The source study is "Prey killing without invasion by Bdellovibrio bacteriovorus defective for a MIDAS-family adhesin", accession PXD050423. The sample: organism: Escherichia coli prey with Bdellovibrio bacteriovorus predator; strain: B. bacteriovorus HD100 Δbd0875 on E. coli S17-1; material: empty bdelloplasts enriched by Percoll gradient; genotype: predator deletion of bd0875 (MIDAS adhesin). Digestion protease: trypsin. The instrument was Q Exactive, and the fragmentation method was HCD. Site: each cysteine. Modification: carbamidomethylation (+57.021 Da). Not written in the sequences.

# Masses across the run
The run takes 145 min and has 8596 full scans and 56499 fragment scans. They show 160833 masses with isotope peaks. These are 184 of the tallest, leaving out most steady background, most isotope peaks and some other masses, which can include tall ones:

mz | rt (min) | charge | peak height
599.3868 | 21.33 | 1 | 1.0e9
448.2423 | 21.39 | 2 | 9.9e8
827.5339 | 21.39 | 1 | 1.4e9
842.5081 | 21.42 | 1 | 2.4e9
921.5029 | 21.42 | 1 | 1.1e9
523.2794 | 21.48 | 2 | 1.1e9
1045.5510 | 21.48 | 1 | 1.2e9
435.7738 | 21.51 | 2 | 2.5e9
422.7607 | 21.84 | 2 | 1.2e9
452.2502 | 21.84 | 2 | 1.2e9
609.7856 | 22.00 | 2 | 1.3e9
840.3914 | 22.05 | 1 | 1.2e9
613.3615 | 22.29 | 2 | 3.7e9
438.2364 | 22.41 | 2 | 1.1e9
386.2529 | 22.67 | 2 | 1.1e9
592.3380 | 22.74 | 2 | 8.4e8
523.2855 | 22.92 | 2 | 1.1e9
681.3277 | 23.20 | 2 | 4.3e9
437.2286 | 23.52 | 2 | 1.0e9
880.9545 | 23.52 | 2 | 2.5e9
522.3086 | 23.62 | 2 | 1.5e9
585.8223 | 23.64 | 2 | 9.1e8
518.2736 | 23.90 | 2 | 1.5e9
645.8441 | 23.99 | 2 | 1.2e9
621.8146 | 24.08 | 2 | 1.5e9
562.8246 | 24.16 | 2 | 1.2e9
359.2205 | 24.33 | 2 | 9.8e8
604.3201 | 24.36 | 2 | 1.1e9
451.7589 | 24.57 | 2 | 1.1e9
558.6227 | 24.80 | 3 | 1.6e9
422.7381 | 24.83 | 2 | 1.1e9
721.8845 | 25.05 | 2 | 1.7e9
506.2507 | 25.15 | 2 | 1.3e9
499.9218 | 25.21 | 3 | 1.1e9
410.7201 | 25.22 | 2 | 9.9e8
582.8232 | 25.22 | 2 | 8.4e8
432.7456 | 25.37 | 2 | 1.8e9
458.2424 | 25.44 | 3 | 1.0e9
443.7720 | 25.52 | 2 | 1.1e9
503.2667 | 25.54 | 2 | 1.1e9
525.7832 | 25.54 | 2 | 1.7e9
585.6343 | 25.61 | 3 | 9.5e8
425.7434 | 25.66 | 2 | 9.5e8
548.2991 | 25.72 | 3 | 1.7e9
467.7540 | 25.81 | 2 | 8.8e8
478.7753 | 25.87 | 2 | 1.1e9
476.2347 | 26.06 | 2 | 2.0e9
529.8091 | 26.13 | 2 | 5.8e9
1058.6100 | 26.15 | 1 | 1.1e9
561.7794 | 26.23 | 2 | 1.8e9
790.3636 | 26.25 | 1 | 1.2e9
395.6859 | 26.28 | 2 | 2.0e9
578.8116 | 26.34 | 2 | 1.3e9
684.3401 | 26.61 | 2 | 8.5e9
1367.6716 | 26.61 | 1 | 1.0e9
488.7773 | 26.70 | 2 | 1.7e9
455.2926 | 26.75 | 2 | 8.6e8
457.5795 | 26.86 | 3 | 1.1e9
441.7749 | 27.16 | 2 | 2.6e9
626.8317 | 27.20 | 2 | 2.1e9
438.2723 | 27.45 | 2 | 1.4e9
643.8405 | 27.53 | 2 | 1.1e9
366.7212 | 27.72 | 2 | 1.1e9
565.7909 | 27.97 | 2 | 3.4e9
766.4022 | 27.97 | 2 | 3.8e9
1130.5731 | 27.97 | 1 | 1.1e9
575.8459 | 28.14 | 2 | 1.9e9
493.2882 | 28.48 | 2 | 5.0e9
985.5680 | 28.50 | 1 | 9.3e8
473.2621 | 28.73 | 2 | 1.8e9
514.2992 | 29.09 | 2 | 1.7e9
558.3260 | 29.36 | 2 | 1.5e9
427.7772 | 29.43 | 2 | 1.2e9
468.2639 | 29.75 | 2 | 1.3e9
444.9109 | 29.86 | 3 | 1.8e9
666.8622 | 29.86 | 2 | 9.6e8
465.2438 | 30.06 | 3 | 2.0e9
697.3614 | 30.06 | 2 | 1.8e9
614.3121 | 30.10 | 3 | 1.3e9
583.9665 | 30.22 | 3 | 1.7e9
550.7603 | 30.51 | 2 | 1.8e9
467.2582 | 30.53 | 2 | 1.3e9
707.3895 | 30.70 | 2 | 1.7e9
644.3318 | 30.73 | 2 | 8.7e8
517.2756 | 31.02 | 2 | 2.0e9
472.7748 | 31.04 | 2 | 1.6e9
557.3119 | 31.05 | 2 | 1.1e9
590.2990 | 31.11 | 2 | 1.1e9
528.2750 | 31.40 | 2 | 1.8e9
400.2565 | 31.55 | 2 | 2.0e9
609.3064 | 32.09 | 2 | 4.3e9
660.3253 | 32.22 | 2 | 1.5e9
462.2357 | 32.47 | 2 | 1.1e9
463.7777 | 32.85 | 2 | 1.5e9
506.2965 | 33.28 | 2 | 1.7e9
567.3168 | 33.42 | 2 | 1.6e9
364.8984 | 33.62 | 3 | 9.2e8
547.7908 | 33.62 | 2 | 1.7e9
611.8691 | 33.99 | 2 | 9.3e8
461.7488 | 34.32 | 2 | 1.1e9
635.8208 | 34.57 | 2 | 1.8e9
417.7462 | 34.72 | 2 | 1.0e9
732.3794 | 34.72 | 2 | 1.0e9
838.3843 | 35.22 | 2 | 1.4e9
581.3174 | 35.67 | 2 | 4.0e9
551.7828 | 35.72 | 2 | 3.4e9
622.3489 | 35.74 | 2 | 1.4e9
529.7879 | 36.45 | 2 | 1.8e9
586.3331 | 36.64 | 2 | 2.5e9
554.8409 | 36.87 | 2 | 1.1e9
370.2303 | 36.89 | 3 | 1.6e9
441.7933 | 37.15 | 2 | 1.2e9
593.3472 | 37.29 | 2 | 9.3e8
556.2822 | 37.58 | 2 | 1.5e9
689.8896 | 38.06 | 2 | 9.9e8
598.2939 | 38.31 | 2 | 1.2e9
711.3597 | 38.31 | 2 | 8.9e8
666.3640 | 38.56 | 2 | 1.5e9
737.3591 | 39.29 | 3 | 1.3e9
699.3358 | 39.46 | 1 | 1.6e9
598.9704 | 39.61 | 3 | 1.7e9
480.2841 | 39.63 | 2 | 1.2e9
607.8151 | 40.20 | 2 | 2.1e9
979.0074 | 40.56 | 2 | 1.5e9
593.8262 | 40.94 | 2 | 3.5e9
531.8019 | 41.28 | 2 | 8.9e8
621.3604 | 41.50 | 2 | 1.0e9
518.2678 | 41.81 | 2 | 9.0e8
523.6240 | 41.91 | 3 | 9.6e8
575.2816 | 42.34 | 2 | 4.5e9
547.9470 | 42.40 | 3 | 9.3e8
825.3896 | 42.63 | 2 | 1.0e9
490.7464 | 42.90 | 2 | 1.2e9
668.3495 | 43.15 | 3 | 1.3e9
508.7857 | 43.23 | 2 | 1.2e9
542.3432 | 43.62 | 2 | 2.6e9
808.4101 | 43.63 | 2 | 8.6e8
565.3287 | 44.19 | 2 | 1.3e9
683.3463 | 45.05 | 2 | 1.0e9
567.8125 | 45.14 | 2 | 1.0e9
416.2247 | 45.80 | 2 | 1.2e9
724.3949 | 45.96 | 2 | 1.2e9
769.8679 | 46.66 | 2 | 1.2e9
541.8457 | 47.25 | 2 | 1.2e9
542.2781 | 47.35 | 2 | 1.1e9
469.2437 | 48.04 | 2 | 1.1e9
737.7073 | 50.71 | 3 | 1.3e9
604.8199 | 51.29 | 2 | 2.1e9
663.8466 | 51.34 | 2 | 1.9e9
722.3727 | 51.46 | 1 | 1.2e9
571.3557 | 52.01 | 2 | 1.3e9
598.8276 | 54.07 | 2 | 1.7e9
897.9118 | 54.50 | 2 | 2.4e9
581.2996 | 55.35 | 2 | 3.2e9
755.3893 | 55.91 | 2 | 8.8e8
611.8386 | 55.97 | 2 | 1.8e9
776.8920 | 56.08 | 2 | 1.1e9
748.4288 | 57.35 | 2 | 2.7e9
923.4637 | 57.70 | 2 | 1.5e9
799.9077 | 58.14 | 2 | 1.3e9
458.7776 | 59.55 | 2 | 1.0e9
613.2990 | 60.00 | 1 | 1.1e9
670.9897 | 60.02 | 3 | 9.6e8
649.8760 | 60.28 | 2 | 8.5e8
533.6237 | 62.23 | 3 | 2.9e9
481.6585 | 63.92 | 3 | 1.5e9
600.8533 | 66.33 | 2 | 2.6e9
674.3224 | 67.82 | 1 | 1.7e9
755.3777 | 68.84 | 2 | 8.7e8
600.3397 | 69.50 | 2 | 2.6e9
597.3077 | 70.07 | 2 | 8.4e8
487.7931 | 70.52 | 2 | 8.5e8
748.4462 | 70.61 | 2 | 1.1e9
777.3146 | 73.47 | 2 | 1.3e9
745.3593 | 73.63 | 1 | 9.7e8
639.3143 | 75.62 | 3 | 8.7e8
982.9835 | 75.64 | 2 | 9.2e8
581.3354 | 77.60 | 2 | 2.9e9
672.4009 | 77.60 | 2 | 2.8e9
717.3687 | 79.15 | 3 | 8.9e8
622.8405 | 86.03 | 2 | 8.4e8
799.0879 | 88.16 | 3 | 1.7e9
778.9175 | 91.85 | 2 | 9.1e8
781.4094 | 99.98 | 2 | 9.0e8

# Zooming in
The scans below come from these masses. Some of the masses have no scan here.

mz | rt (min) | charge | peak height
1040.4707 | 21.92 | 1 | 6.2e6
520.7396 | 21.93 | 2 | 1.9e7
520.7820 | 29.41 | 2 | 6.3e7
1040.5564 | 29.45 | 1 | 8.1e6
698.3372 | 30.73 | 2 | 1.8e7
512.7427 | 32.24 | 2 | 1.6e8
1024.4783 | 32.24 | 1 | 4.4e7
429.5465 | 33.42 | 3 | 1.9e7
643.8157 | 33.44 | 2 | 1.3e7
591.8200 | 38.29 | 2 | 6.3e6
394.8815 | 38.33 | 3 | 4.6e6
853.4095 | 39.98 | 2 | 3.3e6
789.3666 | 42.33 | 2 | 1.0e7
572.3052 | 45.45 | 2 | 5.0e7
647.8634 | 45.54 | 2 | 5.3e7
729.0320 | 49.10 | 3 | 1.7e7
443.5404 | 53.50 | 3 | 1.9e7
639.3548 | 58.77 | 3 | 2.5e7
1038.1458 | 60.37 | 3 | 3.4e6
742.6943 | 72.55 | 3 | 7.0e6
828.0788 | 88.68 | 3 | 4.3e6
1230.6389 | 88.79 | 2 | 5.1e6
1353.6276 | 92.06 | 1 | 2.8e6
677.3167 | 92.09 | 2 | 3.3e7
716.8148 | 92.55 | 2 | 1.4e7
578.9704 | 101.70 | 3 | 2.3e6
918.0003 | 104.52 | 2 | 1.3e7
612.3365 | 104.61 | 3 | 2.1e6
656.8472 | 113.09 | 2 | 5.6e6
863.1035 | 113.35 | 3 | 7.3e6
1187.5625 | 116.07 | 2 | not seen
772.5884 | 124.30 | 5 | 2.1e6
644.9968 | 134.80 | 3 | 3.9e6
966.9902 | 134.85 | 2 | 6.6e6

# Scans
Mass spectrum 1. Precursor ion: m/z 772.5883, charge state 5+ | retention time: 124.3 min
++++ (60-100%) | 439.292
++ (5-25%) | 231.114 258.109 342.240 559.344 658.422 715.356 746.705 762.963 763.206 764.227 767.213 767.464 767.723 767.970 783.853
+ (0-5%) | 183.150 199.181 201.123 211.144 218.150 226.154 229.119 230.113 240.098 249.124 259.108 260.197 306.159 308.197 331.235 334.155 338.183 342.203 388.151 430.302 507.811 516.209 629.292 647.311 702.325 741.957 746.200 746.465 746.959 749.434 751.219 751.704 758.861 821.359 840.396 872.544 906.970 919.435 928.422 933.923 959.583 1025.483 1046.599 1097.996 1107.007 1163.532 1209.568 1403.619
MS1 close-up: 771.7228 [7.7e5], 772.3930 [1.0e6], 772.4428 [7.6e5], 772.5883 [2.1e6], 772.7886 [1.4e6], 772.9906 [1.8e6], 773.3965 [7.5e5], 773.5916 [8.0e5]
Shortlist:
* EFEQIYPKPGWVEHDPMEIWATQSSTLVEVLAK with an M+1 precursor: fairly confident, 85%
Peaks accounted for: 218.150 is y2, 331.235 is y3, 430.302 is y4, 559.344 is y5, 658.422 is y6, 872.544 is y8, 959.583 is y9, 1046.599 is y10, 647.311 is b5, 928.422 is b15^2, 1107.007 is b18^2, 1163.532 is b19^2, 201.123 is y2-NH3, 259.108 is b2-H2O, 388.151 is b3-H2O, 516.209 is b4-H2O, 629.292 is b5-H2O, 919.435 is b15-H2O^2, 1097.996 is b18-H2O^2, 249.124 is a2, 342.203 is internal LVE

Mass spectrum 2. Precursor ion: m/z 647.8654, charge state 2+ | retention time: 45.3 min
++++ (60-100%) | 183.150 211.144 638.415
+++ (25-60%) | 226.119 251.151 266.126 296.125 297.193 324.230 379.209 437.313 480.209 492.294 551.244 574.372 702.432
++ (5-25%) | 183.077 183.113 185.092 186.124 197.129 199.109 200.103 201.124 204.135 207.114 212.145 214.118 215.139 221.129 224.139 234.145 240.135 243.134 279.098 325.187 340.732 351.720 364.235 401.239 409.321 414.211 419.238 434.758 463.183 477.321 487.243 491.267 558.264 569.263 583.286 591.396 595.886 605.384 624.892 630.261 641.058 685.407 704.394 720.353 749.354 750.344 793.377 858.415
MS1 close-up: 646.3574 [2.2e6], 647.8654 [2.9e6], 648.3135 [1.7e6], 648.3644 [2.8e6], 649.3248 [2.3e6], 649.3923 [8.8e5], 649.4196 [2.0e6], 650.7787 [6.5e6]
Shortlist:
* IPLLIHQPSYN: fairly confident, 95%
Peaks accounted for: 296.125 is y2, 480.209 is y4, 858.415 is y7, 211.144 is b2, 324.230 is b3, 437.313 is b4, 279.098 is y2-NH3, 463.183 is y4-NH3, 183.150 is a2, 409.321 is a4, 364.235 is internal LIH, 379.209 is internal IHQ, 477.321 is internal LLIH, 492.294 is internal LIHQ, 574.372 is internal PLLIH, 702.432 is internal PLLIHQ

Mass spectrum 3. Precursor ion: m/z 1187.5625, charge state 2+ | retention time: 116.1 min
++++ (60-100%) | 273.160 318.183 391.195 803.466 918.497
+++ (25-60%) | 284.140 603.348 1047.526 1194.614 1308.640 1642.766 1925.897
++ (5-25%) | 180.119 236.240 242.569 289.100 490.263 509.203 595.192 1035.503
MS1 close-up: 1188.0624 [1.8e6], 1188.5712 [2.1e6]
Shortlist:
* VAFMPWNGYNFEDSILVSER: confident, 99%
Peaks accounted for: 391.195 is y3, 490.263 is y4, 603.348 is y5, 803.466 is y7, 918.497 is y8, 1047.526 is y9, 1194.614 is y10, 1308.640 is y11, 1642.766 is y14, 1925.897 is y16, 318.183 is b3, 284.140 is internal PW

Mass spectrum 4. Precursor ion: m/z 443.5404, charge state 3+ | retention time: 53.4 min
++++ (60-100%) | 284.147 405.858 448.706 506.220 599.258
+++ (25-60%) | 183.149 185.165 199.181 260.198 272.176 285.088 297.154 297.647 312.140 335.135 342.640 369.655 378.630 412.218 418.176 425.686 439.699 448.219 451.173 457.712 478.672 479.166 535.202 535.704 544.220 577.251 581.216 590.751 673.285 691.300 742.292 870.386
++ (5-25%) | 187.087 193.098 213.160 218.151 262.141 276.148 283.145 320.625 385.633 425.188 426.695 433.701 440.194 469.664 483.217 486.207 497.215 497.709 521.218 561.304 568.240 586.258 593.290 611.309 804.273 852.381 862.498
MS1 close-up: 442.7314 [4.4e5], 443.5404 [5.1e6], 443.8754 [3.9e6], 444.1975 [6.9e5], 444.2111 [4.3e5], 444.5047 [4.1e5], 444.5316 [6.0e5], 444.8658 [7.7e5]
Shortlist: unassigned

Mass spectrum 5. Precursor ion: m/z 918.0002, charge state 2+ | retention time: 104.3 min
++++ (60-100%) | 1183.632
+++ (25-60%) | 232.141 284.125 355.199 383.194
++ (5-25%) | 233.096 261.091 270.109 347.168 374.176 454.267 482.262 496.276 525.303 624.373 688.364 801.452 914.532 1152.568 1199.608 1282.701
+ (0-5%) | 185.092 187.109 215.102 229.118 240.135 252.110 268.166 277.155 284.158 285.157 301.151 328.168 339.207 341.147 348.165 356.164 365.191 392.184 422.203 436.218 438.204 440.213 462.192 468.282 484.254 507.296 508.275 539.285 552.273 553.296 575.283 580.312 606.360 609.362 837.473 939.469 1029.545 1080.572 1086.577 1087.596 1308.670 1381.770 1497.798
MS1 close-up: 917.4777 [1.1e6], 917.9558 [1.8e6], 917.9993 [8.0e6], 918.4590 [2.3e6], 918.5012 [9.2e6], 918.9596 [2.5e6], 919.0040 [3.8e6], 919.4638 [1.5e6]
Shortlist:
* GLPADVVPGDILLLDDGR: confident, 99%
Peaks accounted for: 232.141 is y2, 347.168 is y3, 462.192 is y4, 575.283 is y5, 688.364 is y6, 801.452 is y7, 914.532 is y8, 1086.577 is y10, 1183.632 is y11, 1282.701 is y12, 1381.770 is y13, 268.166 is b3, 339.207 is b4, 553.296 is b6, 436.218 is b5-H2O, 525.303 is a6, 187.109 is internal DV-CO, 215.102 is internal DV, 229.118 is internal DI, 270.109 is internal PGD, 284.125 is internal PAD, 383.194 is internal PADV, 482.262 is internal PADVV, 496.276 is internal PGDIL, 609.362 is internal PGDILL

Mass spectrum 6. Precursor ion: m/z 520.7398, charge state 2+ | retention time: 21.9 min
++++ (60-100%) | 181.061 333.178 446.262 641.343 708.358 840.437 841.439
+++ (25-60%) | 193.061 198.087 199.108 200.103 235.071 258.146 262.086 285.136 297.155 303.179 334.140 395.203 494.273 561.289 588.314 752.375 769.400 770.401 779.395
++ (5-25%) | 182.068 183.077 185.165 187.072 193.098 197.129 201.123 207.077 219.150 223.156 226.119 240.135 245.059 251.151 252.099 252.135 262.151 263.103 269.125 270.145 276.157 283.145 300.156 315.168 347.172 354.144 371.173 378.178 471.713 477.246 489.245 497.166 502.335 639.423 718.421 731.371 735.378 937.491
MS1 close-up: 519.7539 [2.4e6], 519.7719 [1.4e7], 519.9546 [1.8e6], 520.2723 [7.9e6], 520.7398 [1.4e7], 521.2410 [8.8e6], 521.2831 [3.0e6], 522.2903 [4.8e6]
Shortlist:
* NM(+15.99)AFDLGEK: confident, 99%
Peaks accounted for: 276.157 is y2, 333.178 is y3, 446.262 is y4, 561.289 is y5, 708.358 is y6, 779.395 is y7, 262.086 is b2, 258.146 is y2-H2O, 315.168 is y3-H2O, 198.087 is b2-CH4SO, 245.059 is b2-NH3, 269.125 is b3-CH4SO, 300.156 is internal LGE, 334.140 is internal AFD

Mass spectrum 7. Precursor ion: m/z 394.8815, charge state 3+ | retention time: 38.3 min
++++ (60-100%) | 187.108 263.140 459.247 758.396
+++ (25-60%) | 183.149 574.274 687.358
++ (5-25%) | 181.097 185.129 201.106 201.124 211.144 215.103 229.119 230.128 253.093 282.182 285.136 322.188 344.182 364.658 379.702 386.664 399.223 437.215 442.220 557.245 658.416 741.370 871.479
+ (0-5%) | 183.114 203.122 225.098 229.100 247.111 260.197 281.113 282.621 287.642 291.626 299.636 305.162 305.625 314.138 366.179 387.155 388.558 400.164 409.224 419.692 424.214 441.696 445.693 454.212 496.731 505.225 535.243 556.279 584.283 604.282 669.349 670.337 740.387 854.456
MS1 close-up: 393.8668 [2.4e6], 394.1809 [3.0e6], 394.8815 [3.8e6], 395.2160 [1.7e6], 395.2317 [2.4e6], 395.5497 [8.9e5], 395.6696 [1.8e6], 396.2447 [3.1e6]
Shortlist:
* DVPLAIDHFR: confident, 99%
Peaks accounted for: 322.188 is y2, 459.247 is y3, 230.128 is y3^2, 574.274 is y4, 287.642 is y4^2, 687.358 is y5, 344.182 is y5^2, 758.396 is y6, 379.702 is y6^2, 871.479 is y7, 215.103 is b2, 305.162 is y2-NH3, 442.220 is y3-NH3, 557.245 is y4-NH3, 669.349 is y5-H2O, 670.337 is y5-NH3, 740.387 is y6-H2O, 741.370 is y6-NH3, 854.456 is y7-NH3, 187.108 is a2, 183.149 is internal PL-CO, 185.129 is internal LA, 201.124 is internal ID-CO, 211.144 is internal PL, 225.098 is internal DH-CO, 229.119 is internal ID, 253.093 is internal DH, 282.182 is internal PLA, 285.136 is internal HF, 366.179 is internal IDH, 400.164 is internal DHF, 437.215 is internal AIDH

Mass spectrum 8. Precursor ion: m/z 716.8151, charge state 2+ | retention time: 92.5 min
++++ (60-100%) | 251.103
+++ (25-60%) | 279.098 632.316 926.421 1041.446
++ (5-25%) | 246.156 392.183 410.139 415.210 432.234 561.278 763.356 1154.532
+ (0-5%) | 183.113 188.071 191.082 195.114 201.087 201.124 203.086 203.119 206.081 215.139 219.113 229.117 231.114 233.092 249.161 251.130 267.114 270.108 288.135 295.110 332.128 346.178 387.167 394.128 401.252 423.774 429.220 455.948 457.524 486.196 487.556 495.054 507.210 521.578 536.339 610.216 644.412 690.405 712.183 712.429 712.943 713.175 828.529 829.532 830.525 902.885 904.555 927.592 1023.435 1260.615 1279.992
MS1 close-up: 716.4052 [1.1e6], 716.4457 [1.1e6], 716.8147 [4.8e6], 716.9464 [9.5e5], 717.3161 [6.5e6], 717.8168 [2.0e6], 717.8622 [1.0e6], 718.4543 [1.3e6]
Shortlist:
* DYIDYMAEWAR: confident, 99%
Peaks accounted for: 246.156 is y2, 432.234 is y3, 561.278 is y4, 632.316 is y5, 763.356 is y6, 926.421 is y7, 1041.446 is y8, 1154.532 is y9, 279.098 is b2, 392.183 is b3, 507.210 is b4, 415.210 is y3-NH3, 1023.435 is y8-H2O, 251.103 is a2, 201.087 is internal AE, 201.124 is internal ID-CO, 203.086 is internal MA, 229.117 is internal ID, 267.114 is internal YM-CO, 295.110 is internal YM, 332.128 is internal MAE, 387.167 is internal AEW, 410.139 is internal DYM

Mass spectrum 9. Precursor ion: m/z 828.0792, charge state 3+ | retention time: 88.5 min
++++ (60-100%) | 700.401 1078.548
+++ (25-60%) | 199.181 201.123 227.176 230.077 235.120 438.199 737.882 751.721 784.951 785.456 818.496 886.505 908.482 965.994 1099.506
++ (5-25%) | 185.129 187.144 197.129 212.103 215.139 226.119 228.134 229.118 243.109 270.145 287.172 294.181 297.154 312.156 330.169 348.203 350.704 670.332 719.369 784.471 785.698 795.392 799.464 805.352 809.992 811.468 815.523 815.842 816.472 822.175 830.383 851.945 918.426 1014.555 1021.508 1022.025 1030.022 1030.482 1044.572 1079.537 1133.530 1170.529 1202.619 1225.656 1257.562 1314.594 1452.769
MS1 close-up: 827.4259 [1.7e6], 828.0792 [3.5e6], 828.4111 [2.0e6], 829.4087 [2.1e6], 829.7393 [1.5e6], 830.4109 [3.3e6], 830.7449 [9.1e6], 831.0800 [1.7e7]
Shortlist:
* DNPPQDLIDLNPNQSVPTLVDR and a sodium ion in place of a proton (+21.982 Da), position not fixed by the fragments: fairly confident, 90%
Peaks accounted for: 700.401 is y6, 350.704 is y6^2, 799.464 is y7, 886.505 is y8, 1014.555 is y9, 1225.656 is y11, 1452.769 is y13, 795.392 is y14^2, 851.945 is y15^2, 908.482 is y16^2, 965.994 is y17^2, 1030.022 is y18^2, 1078.548 is y19^2, 719.369 is y19^3, 751.721 is y20^3, 230.077 is b2, 1257.562 is b11, 1021.508 is y18-NH3^2, 438.199 is internal PPQD

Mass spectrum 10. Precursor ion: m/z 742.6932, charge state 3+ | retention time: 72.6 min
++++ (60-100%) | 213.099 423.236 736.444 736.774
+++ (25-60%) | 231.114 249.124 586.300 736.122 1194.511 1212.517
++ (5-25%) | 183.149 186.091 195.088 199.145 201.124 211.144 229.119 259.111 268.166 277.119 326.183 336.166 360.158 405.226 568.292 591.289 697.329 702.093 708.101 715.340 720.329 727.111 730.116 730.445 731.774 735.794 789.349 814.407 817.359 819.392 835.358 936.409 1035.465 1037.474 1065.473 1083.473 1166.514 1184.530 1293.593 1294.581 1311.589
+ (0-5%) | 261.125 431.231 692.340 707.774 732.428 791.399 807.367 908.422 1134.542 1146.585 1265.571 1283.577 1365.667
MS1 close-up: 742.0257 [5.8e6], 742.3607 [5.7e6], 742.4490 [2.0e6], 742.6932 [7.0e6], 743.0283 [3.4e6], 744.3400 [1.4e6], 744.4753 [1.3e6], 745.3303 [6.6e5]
Shortlist: unknown

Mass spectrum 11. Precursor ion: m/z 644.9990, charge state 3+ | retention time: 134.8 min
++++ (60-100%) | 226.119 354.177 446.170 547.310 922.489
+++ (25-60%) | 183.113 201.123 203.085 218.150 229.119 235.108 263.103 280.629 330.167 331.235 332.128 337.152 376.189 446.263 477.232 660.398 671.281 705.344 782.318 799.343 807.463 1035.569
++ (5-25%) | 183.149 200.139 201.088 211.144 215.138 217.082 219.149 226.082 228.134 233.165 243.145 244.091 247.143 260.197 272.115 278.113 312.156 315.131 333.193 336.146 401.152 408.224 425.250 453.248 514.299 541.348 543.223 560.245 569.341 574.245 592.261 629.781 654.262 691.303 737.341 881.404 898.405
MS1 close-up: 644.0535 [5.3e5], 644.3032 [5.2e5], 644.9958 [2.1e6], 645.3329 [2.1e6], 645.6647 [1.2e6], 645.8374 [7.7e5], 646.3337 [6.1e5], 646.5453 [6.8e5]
Shortlist:
* MAENPQQVLDFLTDLAK: confident, 99%
Peaks accounted for: 218.150 is y2, 331.235 is y3, 446.263 is y4, 547.310 is y5, 660.398 is y6, 807.463 is y7, 922.489 is y8, 1035.569 is y9, 203.085 is b2, 332.128 is b3, 446.170 is b4, 543.223 is b5, 671.281 is b6, 799.343 is b7, 898.405 is b8, 200.139 is y2-H2O, 201.123 is y2-NH3, 654.262 is b6-NH3, 782.318 is b7-NH3, 201.088 is internal AE, 215.138 is internal LT, 217.082 is internal TD, 226.082 is internal EN-H2O, 226.119 is internal PQ, 228.134 is internal QV, 229.119 is internal LD, 235.108 is internal DF-CO, 244.091 is internal EN, 263.103 is internal DF, 312.156 is internal LTD-H2O, 315.131 is internal AEN, 330.167 is internal LTD, 354.177 is internal PQQ, 376.189 is internal LDF, 453.248 is internal PQQV, 477.232 is internal DFLT

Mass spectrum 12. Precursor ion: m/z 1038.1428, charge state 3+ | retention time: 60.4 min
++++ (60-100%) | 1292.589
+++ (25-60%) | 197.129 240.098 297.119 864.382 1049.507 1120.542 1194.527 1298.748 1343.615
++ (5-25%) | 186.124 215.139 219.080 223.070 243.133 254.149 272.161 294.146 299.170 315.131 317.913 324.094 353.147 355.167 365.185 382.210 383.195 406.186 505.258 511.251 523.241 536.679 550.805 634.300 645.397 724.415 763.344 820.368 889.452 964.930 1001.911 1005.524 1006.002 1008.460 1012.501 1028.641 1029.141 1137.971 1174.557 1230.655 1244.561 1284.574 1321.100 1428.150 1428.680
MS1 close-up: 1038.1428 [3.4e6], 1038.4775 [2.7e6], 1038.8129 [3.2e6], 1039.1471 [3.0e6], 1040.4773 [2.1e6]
Shortlist:
* EQGLTPVLCIGETEAENEAGKTEEVCAR with a sodium ion in place of a proton (+21.982 Da); the site is not settled: tentative, 40%
Peaks accounted for: 406.186 is y3, 505.258 is y4, 634.300 is y5, 763.344 is y6, 864.382 is y7, 1049.507 is y9, 1120.542 is y10, 1137.971 is y20^2, 1194.527 is y21^2, 1292.589 is y23^2, 1428.150 is y26^2, 315.131 is b3, 240.098 is b2-H2O, 297.119 is b3-H2O, 511.251 is b5-H2O, 186.124 is internal GK, 197.129 is internal PV, 215.139 is internal LT, 254.149 is internal GLT-H2O, 272.161 is internal GLT, 299.170 is internal QGL

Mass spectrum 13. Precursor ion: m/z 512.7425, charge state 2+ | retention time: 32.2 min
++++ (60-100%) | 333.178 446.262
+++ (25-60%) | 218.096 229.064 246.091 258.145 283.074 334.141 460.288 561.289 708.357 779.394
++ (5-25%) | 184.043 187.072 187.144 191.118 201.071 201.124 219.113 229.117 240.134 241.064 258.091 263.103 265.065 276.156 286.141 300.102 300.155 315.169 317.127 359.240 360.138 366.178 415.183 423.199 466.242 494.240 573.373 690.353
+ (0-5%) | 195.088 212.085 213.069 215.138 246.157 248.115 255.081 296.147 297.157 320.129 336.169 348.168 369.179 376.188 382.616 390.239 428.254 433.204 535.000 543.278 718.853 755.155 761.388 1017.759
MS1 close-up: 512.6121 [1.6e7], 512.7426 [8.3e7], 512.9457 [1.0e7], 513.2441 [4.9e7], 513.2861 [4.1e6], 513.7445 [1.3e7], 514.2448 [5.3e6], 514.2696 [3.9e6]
Against scan 6, this peptide measures about 15.99 Da lighter. Recurring here: scan 6's y2, y3, y4, y5, y6 and y7. Moved by the same mass: scan 6's b2 to 246.091.
Shortlist:
* NMAFDLGEK: confident, 99%
Peaks accounted for: 276.156 is y2, 333.178 is y3, 446.262 is y4, 561.289 is y5, 708.357 is y6, 779.394 is y7, 246.091 is b2, 317.127 is b3, 258.145 is y2-H2O, 315.169 is y3-H2O, 428.254 is y4-H2O, 543.278 is y5-H2O, 690.353 is y6-H2O, 761.388 is y7-H2O, 229.064 is b2-NH3, 300.102 is b3-NH3, 218.096 is a2, 187.072 is internal GE, 191.118 is internal AF-CO, 201.124 is internal DL-CO, 219.113 is internal AF, 229.117 is internal DL, 263.103 is internal FD, 286.141 is internal DLG, 300.155 is internal LGE, 334.141 is internal AFD, 376.188 is internal FDL, 415.183 is internal DLGE

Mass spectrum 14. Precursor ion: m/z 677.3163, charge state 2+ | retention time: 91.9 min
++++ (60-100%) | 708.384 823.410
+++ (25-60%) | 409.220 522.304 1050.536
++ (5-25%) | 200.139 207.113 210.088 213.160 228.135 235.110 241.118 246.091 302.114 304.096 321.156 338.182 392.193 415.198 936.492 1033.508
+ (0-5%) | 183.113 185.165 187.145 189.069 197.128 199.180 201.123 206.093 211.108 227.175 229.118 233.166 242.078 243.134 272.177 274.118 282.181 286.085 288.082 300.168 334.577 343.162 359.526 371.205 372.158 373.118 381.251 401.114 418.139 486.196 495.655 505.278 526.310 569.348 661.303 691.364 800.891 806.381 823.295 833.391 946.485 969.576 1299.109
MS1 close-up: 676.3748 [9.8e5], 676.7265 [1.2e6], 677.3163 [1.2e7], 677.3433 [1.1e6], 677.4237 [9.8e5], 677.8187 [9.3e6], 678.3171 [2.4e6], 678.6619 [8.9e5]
Shortlist:
* DGMNLDWLAYR: confident, 99%
Peaks accounted for: 338.182 is y2, 409.220 is y3, 522.304 is y4, 708.384 is y5, 823.410 is y6, 936.492 is y7, 1050.536 is y8, 304.096 is b3, 418.139 is b4, 321.156 is y2-NH3, 392.193 is y3-NH3, 505.278 is y4-NH3, 806.381 is y6-NH3, 1033.508 is y8-NH3, 286.085 is b3-H2O, 401.114 is b4-NH3, 189.069 is internal GM, 200.139 is internal NL-CO, 201.123 is internal LD-CO, 207.113 is internal AY-CO, 228.135 is internal NL, 229.118 is internal LD, 235.110 is internal AY, 246.091 is internal MN, 274.118 is internal DW-CO, 302.114 is internal DW, 343.162 is internal NLD, 371.205 is internal WLA, 415.198 is internal LDW

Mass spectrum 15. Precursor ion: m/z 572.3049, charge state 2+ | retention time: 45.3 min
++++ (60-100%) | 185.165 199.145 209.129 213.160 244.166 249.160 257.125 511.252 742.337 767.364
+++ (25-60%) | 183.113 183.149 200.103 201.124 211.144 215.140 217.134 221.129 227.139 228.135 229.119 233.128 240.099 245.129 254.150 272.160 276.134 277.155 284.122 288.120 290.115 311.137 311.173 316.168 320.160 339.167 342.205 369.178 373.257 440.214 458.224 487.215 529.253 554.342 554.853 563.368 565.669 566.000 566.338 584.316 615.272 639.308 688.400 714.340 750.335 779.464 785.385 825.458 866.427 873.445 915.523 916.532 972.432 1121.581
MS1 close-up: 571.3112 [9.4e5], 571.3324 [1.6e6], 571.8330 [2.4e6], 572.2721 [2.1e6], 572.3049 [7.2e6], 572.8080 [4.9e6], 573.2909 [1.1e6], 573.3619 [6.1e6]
Shortlist:
* GLTDAAQQVVAA: leaning, 65%
Peaks accounted for: 272.160 is b3, 458.224 is b5, 529.253 is b6, 785.385 is b8, 254.150 is b3-H2O, 369.178 is b4-H2O, 440.214 is b5-H2O, 511.252 is b6-H2O, 639.308 is b7-H2O, 767.364 is b8-H2O, 866.427 is b9-H2O, 244.166 is a3, 288.120 is internal TDA

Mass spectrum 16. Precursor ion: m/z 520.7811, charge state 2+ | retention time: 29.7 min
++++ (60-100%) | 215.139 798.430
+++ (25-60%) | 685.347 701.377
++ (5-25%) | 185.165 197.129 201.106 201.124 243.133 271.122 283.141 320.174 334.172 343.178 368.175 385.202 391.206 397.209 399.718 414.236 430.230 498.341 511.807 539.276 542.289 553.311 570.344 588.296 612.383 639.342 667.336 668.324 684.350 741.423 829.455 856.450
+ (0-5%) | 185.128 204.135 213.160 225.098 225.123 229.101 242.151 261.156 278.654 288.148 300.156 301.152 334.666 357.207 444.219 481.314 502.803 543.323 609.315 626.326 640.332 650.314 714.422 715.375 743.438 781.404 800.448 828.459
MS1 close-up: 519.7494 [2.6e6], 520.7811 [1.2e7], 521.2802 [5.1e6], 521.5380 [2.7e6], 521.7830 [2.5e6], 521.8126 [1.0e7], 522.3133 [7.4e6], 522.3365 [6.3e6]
Shortlist:
* EIPMRPGQL: confident, 99%
Peaks accounted for: 414.236 is y4, 701.377 is y6, 798.430 is y7, 399.718 is y7^2, 243.133 is b2, 781.404 is b7, 391.206 is b7^2, 242.151 is y2-H2O, 300.156 is y3-NH3, 397.209 is y4-NH3, 553.311 is y5-NH3, 684.350 is y6-NH3, 225.123 is b2-H2O, 609.315 is b5-H2O, 215.139 is a2, 201.106 is internal PM-CO, 229.101 is internal PM, 283.141 is internal PGQ, 288.148 is internal MR, 385.202 is internal PMR, 539.276 is internal PMRPG, 667.336 is internal PMRPGQ

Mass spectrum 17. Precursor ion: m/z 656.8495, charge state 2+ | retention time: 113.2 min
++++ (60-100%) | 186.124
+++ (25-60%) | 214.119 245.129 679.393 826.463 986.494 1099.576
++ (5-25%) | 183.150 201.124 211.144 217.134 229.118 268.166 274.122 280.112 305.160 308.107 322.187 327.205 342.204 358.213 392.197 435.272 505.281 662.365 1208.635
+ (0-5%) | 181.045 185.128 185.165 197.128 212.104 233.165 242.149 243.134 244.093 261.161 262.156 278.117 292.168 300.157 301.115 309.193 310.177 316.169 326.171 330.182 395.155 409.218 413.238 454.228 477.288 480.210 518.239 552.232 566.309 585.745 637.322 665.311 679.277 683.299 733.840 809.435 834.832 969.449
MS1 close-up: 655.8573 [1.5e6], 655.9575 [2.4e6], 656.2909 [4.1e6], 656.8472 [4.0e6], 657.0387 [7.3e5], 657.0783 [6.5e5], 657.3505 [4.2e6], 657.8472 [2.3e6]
Shortlist:
* NVLCFPFIFR: confident, 99%
Peaks accounted for: 322.187 is y2, 435.272 is y3, 679.393 is y5, 826.463 is y6, 986.494 is y7, 1099.576 is y8, 214.119 is b2, 327.205 is b3, 305.160 is y2-NH3, 662.365 is y5-NH3, 809.435 is y6-NH3, 309.193 is b3-H2O, 310.177 is b3-NH3, 186.124 is a2, 217.134 is internal FP-CO, 233.165 is internal FI-CO, 245.129 is internal FP, 261.161 is internal FI, 274.122 is internal LC, 280.112 is internal CF-CO, 308.107 is internal CF, 358.213 is internal PFI, 392.197 is internal FPF, 505.281 is internal FPFI, 552.232 is internal CFPF

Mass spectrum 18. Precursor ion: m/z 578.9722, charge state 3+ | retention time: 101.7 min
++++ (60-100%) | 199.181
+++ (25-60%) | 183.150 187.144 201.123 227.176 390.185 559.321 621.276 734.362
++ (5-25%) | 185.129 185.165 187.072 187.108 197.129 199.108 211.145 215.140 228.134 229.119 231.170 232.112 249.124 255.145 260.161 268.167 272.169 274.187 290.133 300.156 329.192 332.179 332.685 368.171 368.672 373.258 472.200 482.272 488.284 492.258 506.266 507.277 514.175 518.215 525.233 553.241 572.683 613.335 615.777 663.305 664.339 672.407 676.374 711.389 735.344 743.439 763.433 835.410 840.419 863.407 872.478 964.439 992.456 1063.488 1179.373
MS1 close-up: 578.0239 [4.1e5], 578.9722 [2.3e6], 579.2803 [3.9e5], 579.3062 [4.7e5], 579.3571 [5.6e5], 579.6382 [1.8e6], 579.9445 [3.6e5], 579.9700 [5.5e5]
Shortlist:
* RWYDLEEALADVVR: fairly confident, 90%
Peaks accounted for: 274.187 is y2, 373.258 is y3, 488.284 is y4, 559.321 is y5, 672.407 is y6, 743.439 is y7, 872.478 is y8, 621.276 is b4, 734.362 is b5, 863.407 is b6, 992.456 is b7, 1063.488 is b8, 492.258 is y9-H2O^2, 835.410 is a6, 300.156 is internal LAD

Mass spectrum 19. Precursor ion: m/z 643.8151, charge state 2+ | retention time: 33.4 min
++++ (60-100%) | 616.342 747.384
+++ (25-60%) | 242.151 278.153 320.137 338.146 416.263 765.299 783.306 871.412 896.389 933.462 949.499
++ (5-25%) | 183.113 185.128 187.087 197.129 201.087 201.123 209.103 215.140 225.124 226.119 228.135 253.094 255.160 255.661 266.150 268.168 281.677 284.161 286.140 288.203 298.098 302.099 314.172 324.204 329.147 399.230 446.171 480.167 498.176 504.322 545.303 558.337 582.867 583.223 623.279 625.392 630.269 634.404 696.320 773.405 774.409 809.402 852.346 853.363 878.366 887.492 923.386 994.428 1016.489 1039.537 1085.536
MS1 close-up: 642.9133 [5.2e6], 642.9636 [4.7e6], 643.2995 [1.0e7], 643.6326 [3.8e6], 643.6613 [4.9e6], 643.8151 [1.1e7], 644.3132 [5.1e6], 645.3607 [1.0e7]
Shortlist:
* EAHCLGDLLMK: confident, 99%
Peaks accounted for: 278.153 is y2, 504.322 is y4, 201.087 is b2, 338.146 is b3, 498.176 is b4, 783.306 is b7, 896.389 is b8, 320.137 is b3-H2O, 480.167 is b4-H2O, 765.299 is b7-H2O, 286.140 is internal LGD, 446.171 is internal CLGD
Probably co-isolated: LQEDHDNAAWMAEQLR, 3+, precursor 642.97. Ions: 242.151 is b2, 288.203 is y2, 416.263 is y3, 545.303 is y4, 616.342 is y5, 623.279 is b5, 747.384 is y6, 852.346 is b7, 923.386 is b8, 933.462 is y7, 994.428 is b9

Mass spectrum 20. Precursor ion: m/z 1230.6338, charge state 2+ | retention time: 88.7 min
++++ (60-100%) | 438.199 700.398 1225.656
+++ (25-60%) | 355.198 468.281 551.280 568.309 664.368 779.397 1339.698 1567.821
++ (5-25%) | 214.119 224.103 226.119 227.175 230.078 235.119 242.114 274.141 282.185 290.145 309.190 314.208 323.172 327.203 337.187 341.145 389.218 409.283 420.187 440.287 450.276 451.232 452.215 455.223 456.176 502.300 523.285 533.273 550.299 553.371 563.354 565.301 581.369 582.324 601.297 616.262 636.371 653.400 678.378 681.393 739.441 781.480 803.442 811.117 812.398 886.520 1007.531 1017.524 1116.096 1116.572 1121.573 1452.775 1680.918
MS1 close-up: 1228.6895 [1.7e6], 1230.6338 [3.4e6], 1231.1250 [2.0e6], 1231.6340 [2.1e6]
Relative to scan 9, this peptide measures about 21.96 Da lighter. Shared peaks include that scan's b2, y6, y11 and y13.
Shortlist:
* DNPPQDLIDLNPNQSVPTLVDR: fairly confident, 90%
Peaks accounted for: 290.145 is y2, 389.218 is y3, 502.300 is y4, 700.398 is y6, 1225.656 is y11, 1339.698 is y12, 1452.775 is y13, 1567.821 is y14, 1680.918 is y15, 1116.096 is y20^2, 230.078 is b2, 314.208 is internal TLV, 323.172 is internal PPQ, 341.145 is internal PQD, 438.199 is internal PPQD, 551.280 is internal PPQDL, 664.368 is internal PPQDLI

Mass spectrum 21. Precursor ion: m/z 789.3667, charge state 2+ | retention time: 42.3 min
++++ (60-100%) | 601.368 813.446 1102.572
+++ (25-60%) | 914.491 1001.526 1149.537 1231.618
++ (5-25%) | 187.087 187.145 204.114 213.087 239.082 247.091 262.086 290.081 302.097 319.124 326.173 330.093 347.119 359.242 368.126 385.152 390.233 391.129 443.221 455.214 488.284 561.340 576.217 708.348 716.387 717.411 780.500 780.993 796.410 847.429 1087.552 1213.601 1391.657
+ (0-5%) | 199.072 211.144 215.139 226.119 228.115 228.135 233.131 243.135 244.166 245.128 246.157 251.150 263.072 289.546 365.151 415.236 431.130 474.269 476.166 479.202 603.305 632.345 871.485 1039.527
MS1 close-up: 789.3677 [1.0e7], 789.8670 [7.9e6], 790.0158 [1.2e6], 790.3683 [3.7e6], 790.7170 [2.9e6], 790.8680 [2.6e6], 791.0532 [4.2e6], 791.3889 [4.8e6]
Shortlist:
* WCETSTPDLELAR: confident, 99%
Peaks accounted for: 246.157 is y2, 359.242 is y3, 488.284 is y4, 601.368 is y5, 716.387 is y6, 813.446 is y7, 914.491 is y8, 1001.526 is y9, 1102.572 is y10, 1231.618 is y11, 1391.657 is y12, 347.119 is b2, 476.166 is b3, 796.410 is y7-NH3, 1213.601 is y11-H2O, 319.124 is a2, 213.087 is internal PD, 215.139 is internal LE-CO, 243.135 is internal LE, 262.086 is internal CE-CO, 290.081 is internal CE, 326.173 is internal PDL, 391.129 is internal CET, 455.214 is internal PDLE

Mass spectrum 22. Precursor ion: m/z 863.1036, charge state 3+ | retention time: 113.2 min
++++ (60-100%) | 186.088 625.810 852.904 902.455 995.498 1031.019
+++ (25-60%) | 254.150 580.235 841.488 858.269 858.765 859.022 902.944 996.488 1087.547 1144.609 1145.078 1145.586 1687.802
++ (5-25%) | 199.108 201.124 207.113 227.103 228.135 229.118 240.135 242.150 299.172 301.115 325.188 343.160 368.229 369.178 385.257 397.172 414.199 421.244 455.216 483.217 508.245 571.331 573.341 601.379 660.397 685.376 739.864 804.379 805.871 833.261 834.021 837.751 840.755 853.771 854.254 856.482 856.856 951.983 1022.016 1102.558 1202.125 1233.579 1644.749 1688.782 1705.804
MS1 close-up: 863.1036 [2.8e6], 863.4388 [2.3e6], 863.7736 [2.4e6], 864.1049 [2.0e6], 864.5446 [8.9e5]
Shortlist:
* ANLDLASVVPELDMYDRNWPIR: confident, 99%
Peaks accounted for: 385.257 is y3, 571.331 is y4, 685.376 is y5, 841.488 is y6, 421.244 is y6^2, 625.810 is y9^2, 739.864 is y11^2, 804.379 is y12^2, 852.904 is y13^2, 902.455 is y14^2, 995.498 is y16^2, 1031.019 is y17^2, 1087.547 is y18^2, 1145.078 is y19^2, 186.088 is b2, 299.172 is b3, 414.199 is b4, 951.983 is b17^2, 368.229 is y3-NH3, 1102.558 is y8-NH3, 1233.579 is y9-NH3, 1687.802 is y13-NH3, 1022.016 is y17-H2O^2, 397.172 is b4-NH3, 199.108 is internal PE-CO, 201.124 is internal LD-CO, 227.103 is internal PE, 228.135 is internal NL, 229.118 is internal LD, 343.160 is internal NLD, 455.216 is internal PELD, 1145.586 is y19^2 iso1

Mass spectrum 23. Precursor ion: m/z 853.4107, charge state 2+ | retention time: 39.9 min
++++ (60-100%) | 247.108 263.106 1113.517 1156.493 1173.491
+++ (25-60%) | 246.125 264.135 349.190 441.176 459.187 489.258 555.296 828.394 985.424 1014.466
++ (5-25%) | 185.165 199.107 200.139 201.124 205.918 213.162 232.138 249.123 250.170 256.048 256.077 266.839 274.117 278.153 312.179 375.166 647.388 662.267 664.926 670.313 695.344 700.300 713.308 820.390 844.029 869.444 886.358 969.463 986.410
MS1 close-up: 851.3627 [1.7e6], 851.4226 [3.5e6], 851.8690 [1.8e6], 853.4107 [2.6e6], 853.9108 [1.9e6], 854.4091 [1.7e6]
Shortlist:
* QYTTVVADTGDIAAMK with a sodium ion in place of a proton (+21.982 Da) (unlocalised): tentative, 40%
Peaks accounted for: 278.153 is y2, 349.190 is y3, 670.313 is y6, 828.394 is y8, 1014.466 is y10, 1113.517 is y11, 1173.491 is b11, 274.117 is b2-H2O, 375.166 is b3-H2O, 1156.493 is b11-NH3, 264.135 is a2

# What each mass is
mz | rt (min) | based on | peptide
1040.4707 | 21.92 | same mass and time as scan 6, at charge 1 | NM(+15.99)AFDLGEK
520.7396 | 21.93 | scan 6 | NM(+15.99)AFDLGEK
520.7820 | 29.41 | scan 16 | EIPMRPGQL
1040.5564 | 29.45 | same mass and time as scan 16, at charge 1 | EIPMRPGQL
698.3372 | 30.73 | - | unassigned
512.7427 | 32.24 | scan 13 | NMAFDLGEK
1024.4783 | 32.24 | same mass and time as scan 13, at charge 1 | NMAFDLGEK
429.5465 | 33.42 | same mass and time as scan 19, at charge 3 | EAHCLGDLLMK
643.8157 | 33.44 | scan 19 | EAHCLGDLLMK
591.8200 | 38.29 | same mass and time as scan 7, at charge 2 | DVPLAIDHFR
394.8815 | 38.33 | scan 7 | DVPLAIDHFR
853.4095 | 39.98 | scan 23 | QYTTVVADTGDIAAMK plus a sodium ion in place of a proton (+21.982 Da), site not determined (only a guess)
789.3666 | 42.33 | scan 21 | WCETSTPDLELAR
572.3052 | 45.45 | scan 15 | GLTDAAQQVVAA (uncertain)
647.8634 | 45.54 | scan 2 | IPLLIHQPSYN
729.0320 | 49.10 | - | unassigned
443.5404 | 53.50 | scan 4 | unassigned
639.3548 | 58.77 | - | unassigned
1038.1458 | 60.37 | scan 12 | EQGLTPVLCIGETEAENEAGKTEEVCAR with a sodium ion in place of a proton (+21.982 Da); the site is not settled (only a guess)
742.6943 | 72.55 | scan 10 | unassigned
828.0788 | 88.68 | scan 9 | DNPPQDLIDLNPNQSVPTLVDR with a sodium ion in place of a proton (+21.982 Da) (unlocalised)
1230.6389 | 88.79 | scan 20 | DNPPQDLIDLNPNQSVPTLVDR
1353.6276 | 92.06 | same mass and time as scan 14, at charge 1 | DGMNLDWLAYR
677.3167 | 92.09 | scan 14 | DGMNLDWLAYR
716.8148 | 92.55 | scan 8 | DYIDYMAEWAR
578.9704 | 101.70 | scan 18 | RWYDLEEALADVVR
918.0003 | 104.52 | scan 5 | GLPADVVPGDILLLDDGR
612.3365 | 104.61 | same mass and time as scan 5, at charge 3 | GLPADVVPGDILLLDDGR
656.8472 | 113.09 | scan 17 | NVLCFPFIFR
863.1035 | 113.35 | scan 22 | ANLDLASVVPELDMYDRNWPIR
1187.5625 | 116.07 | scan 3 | VAFMPWNGYNFEDSILVSER
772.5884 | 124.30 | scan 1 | EFEQIYPKPGWVEHDPMEIWATQSSTLVEVLAK with an M+1 precursor
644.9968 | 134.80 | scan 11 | MAENPQQVLDFLTDLAK
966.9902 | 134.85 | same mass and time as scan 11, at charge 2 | MAENPQQVLDFLTDLAK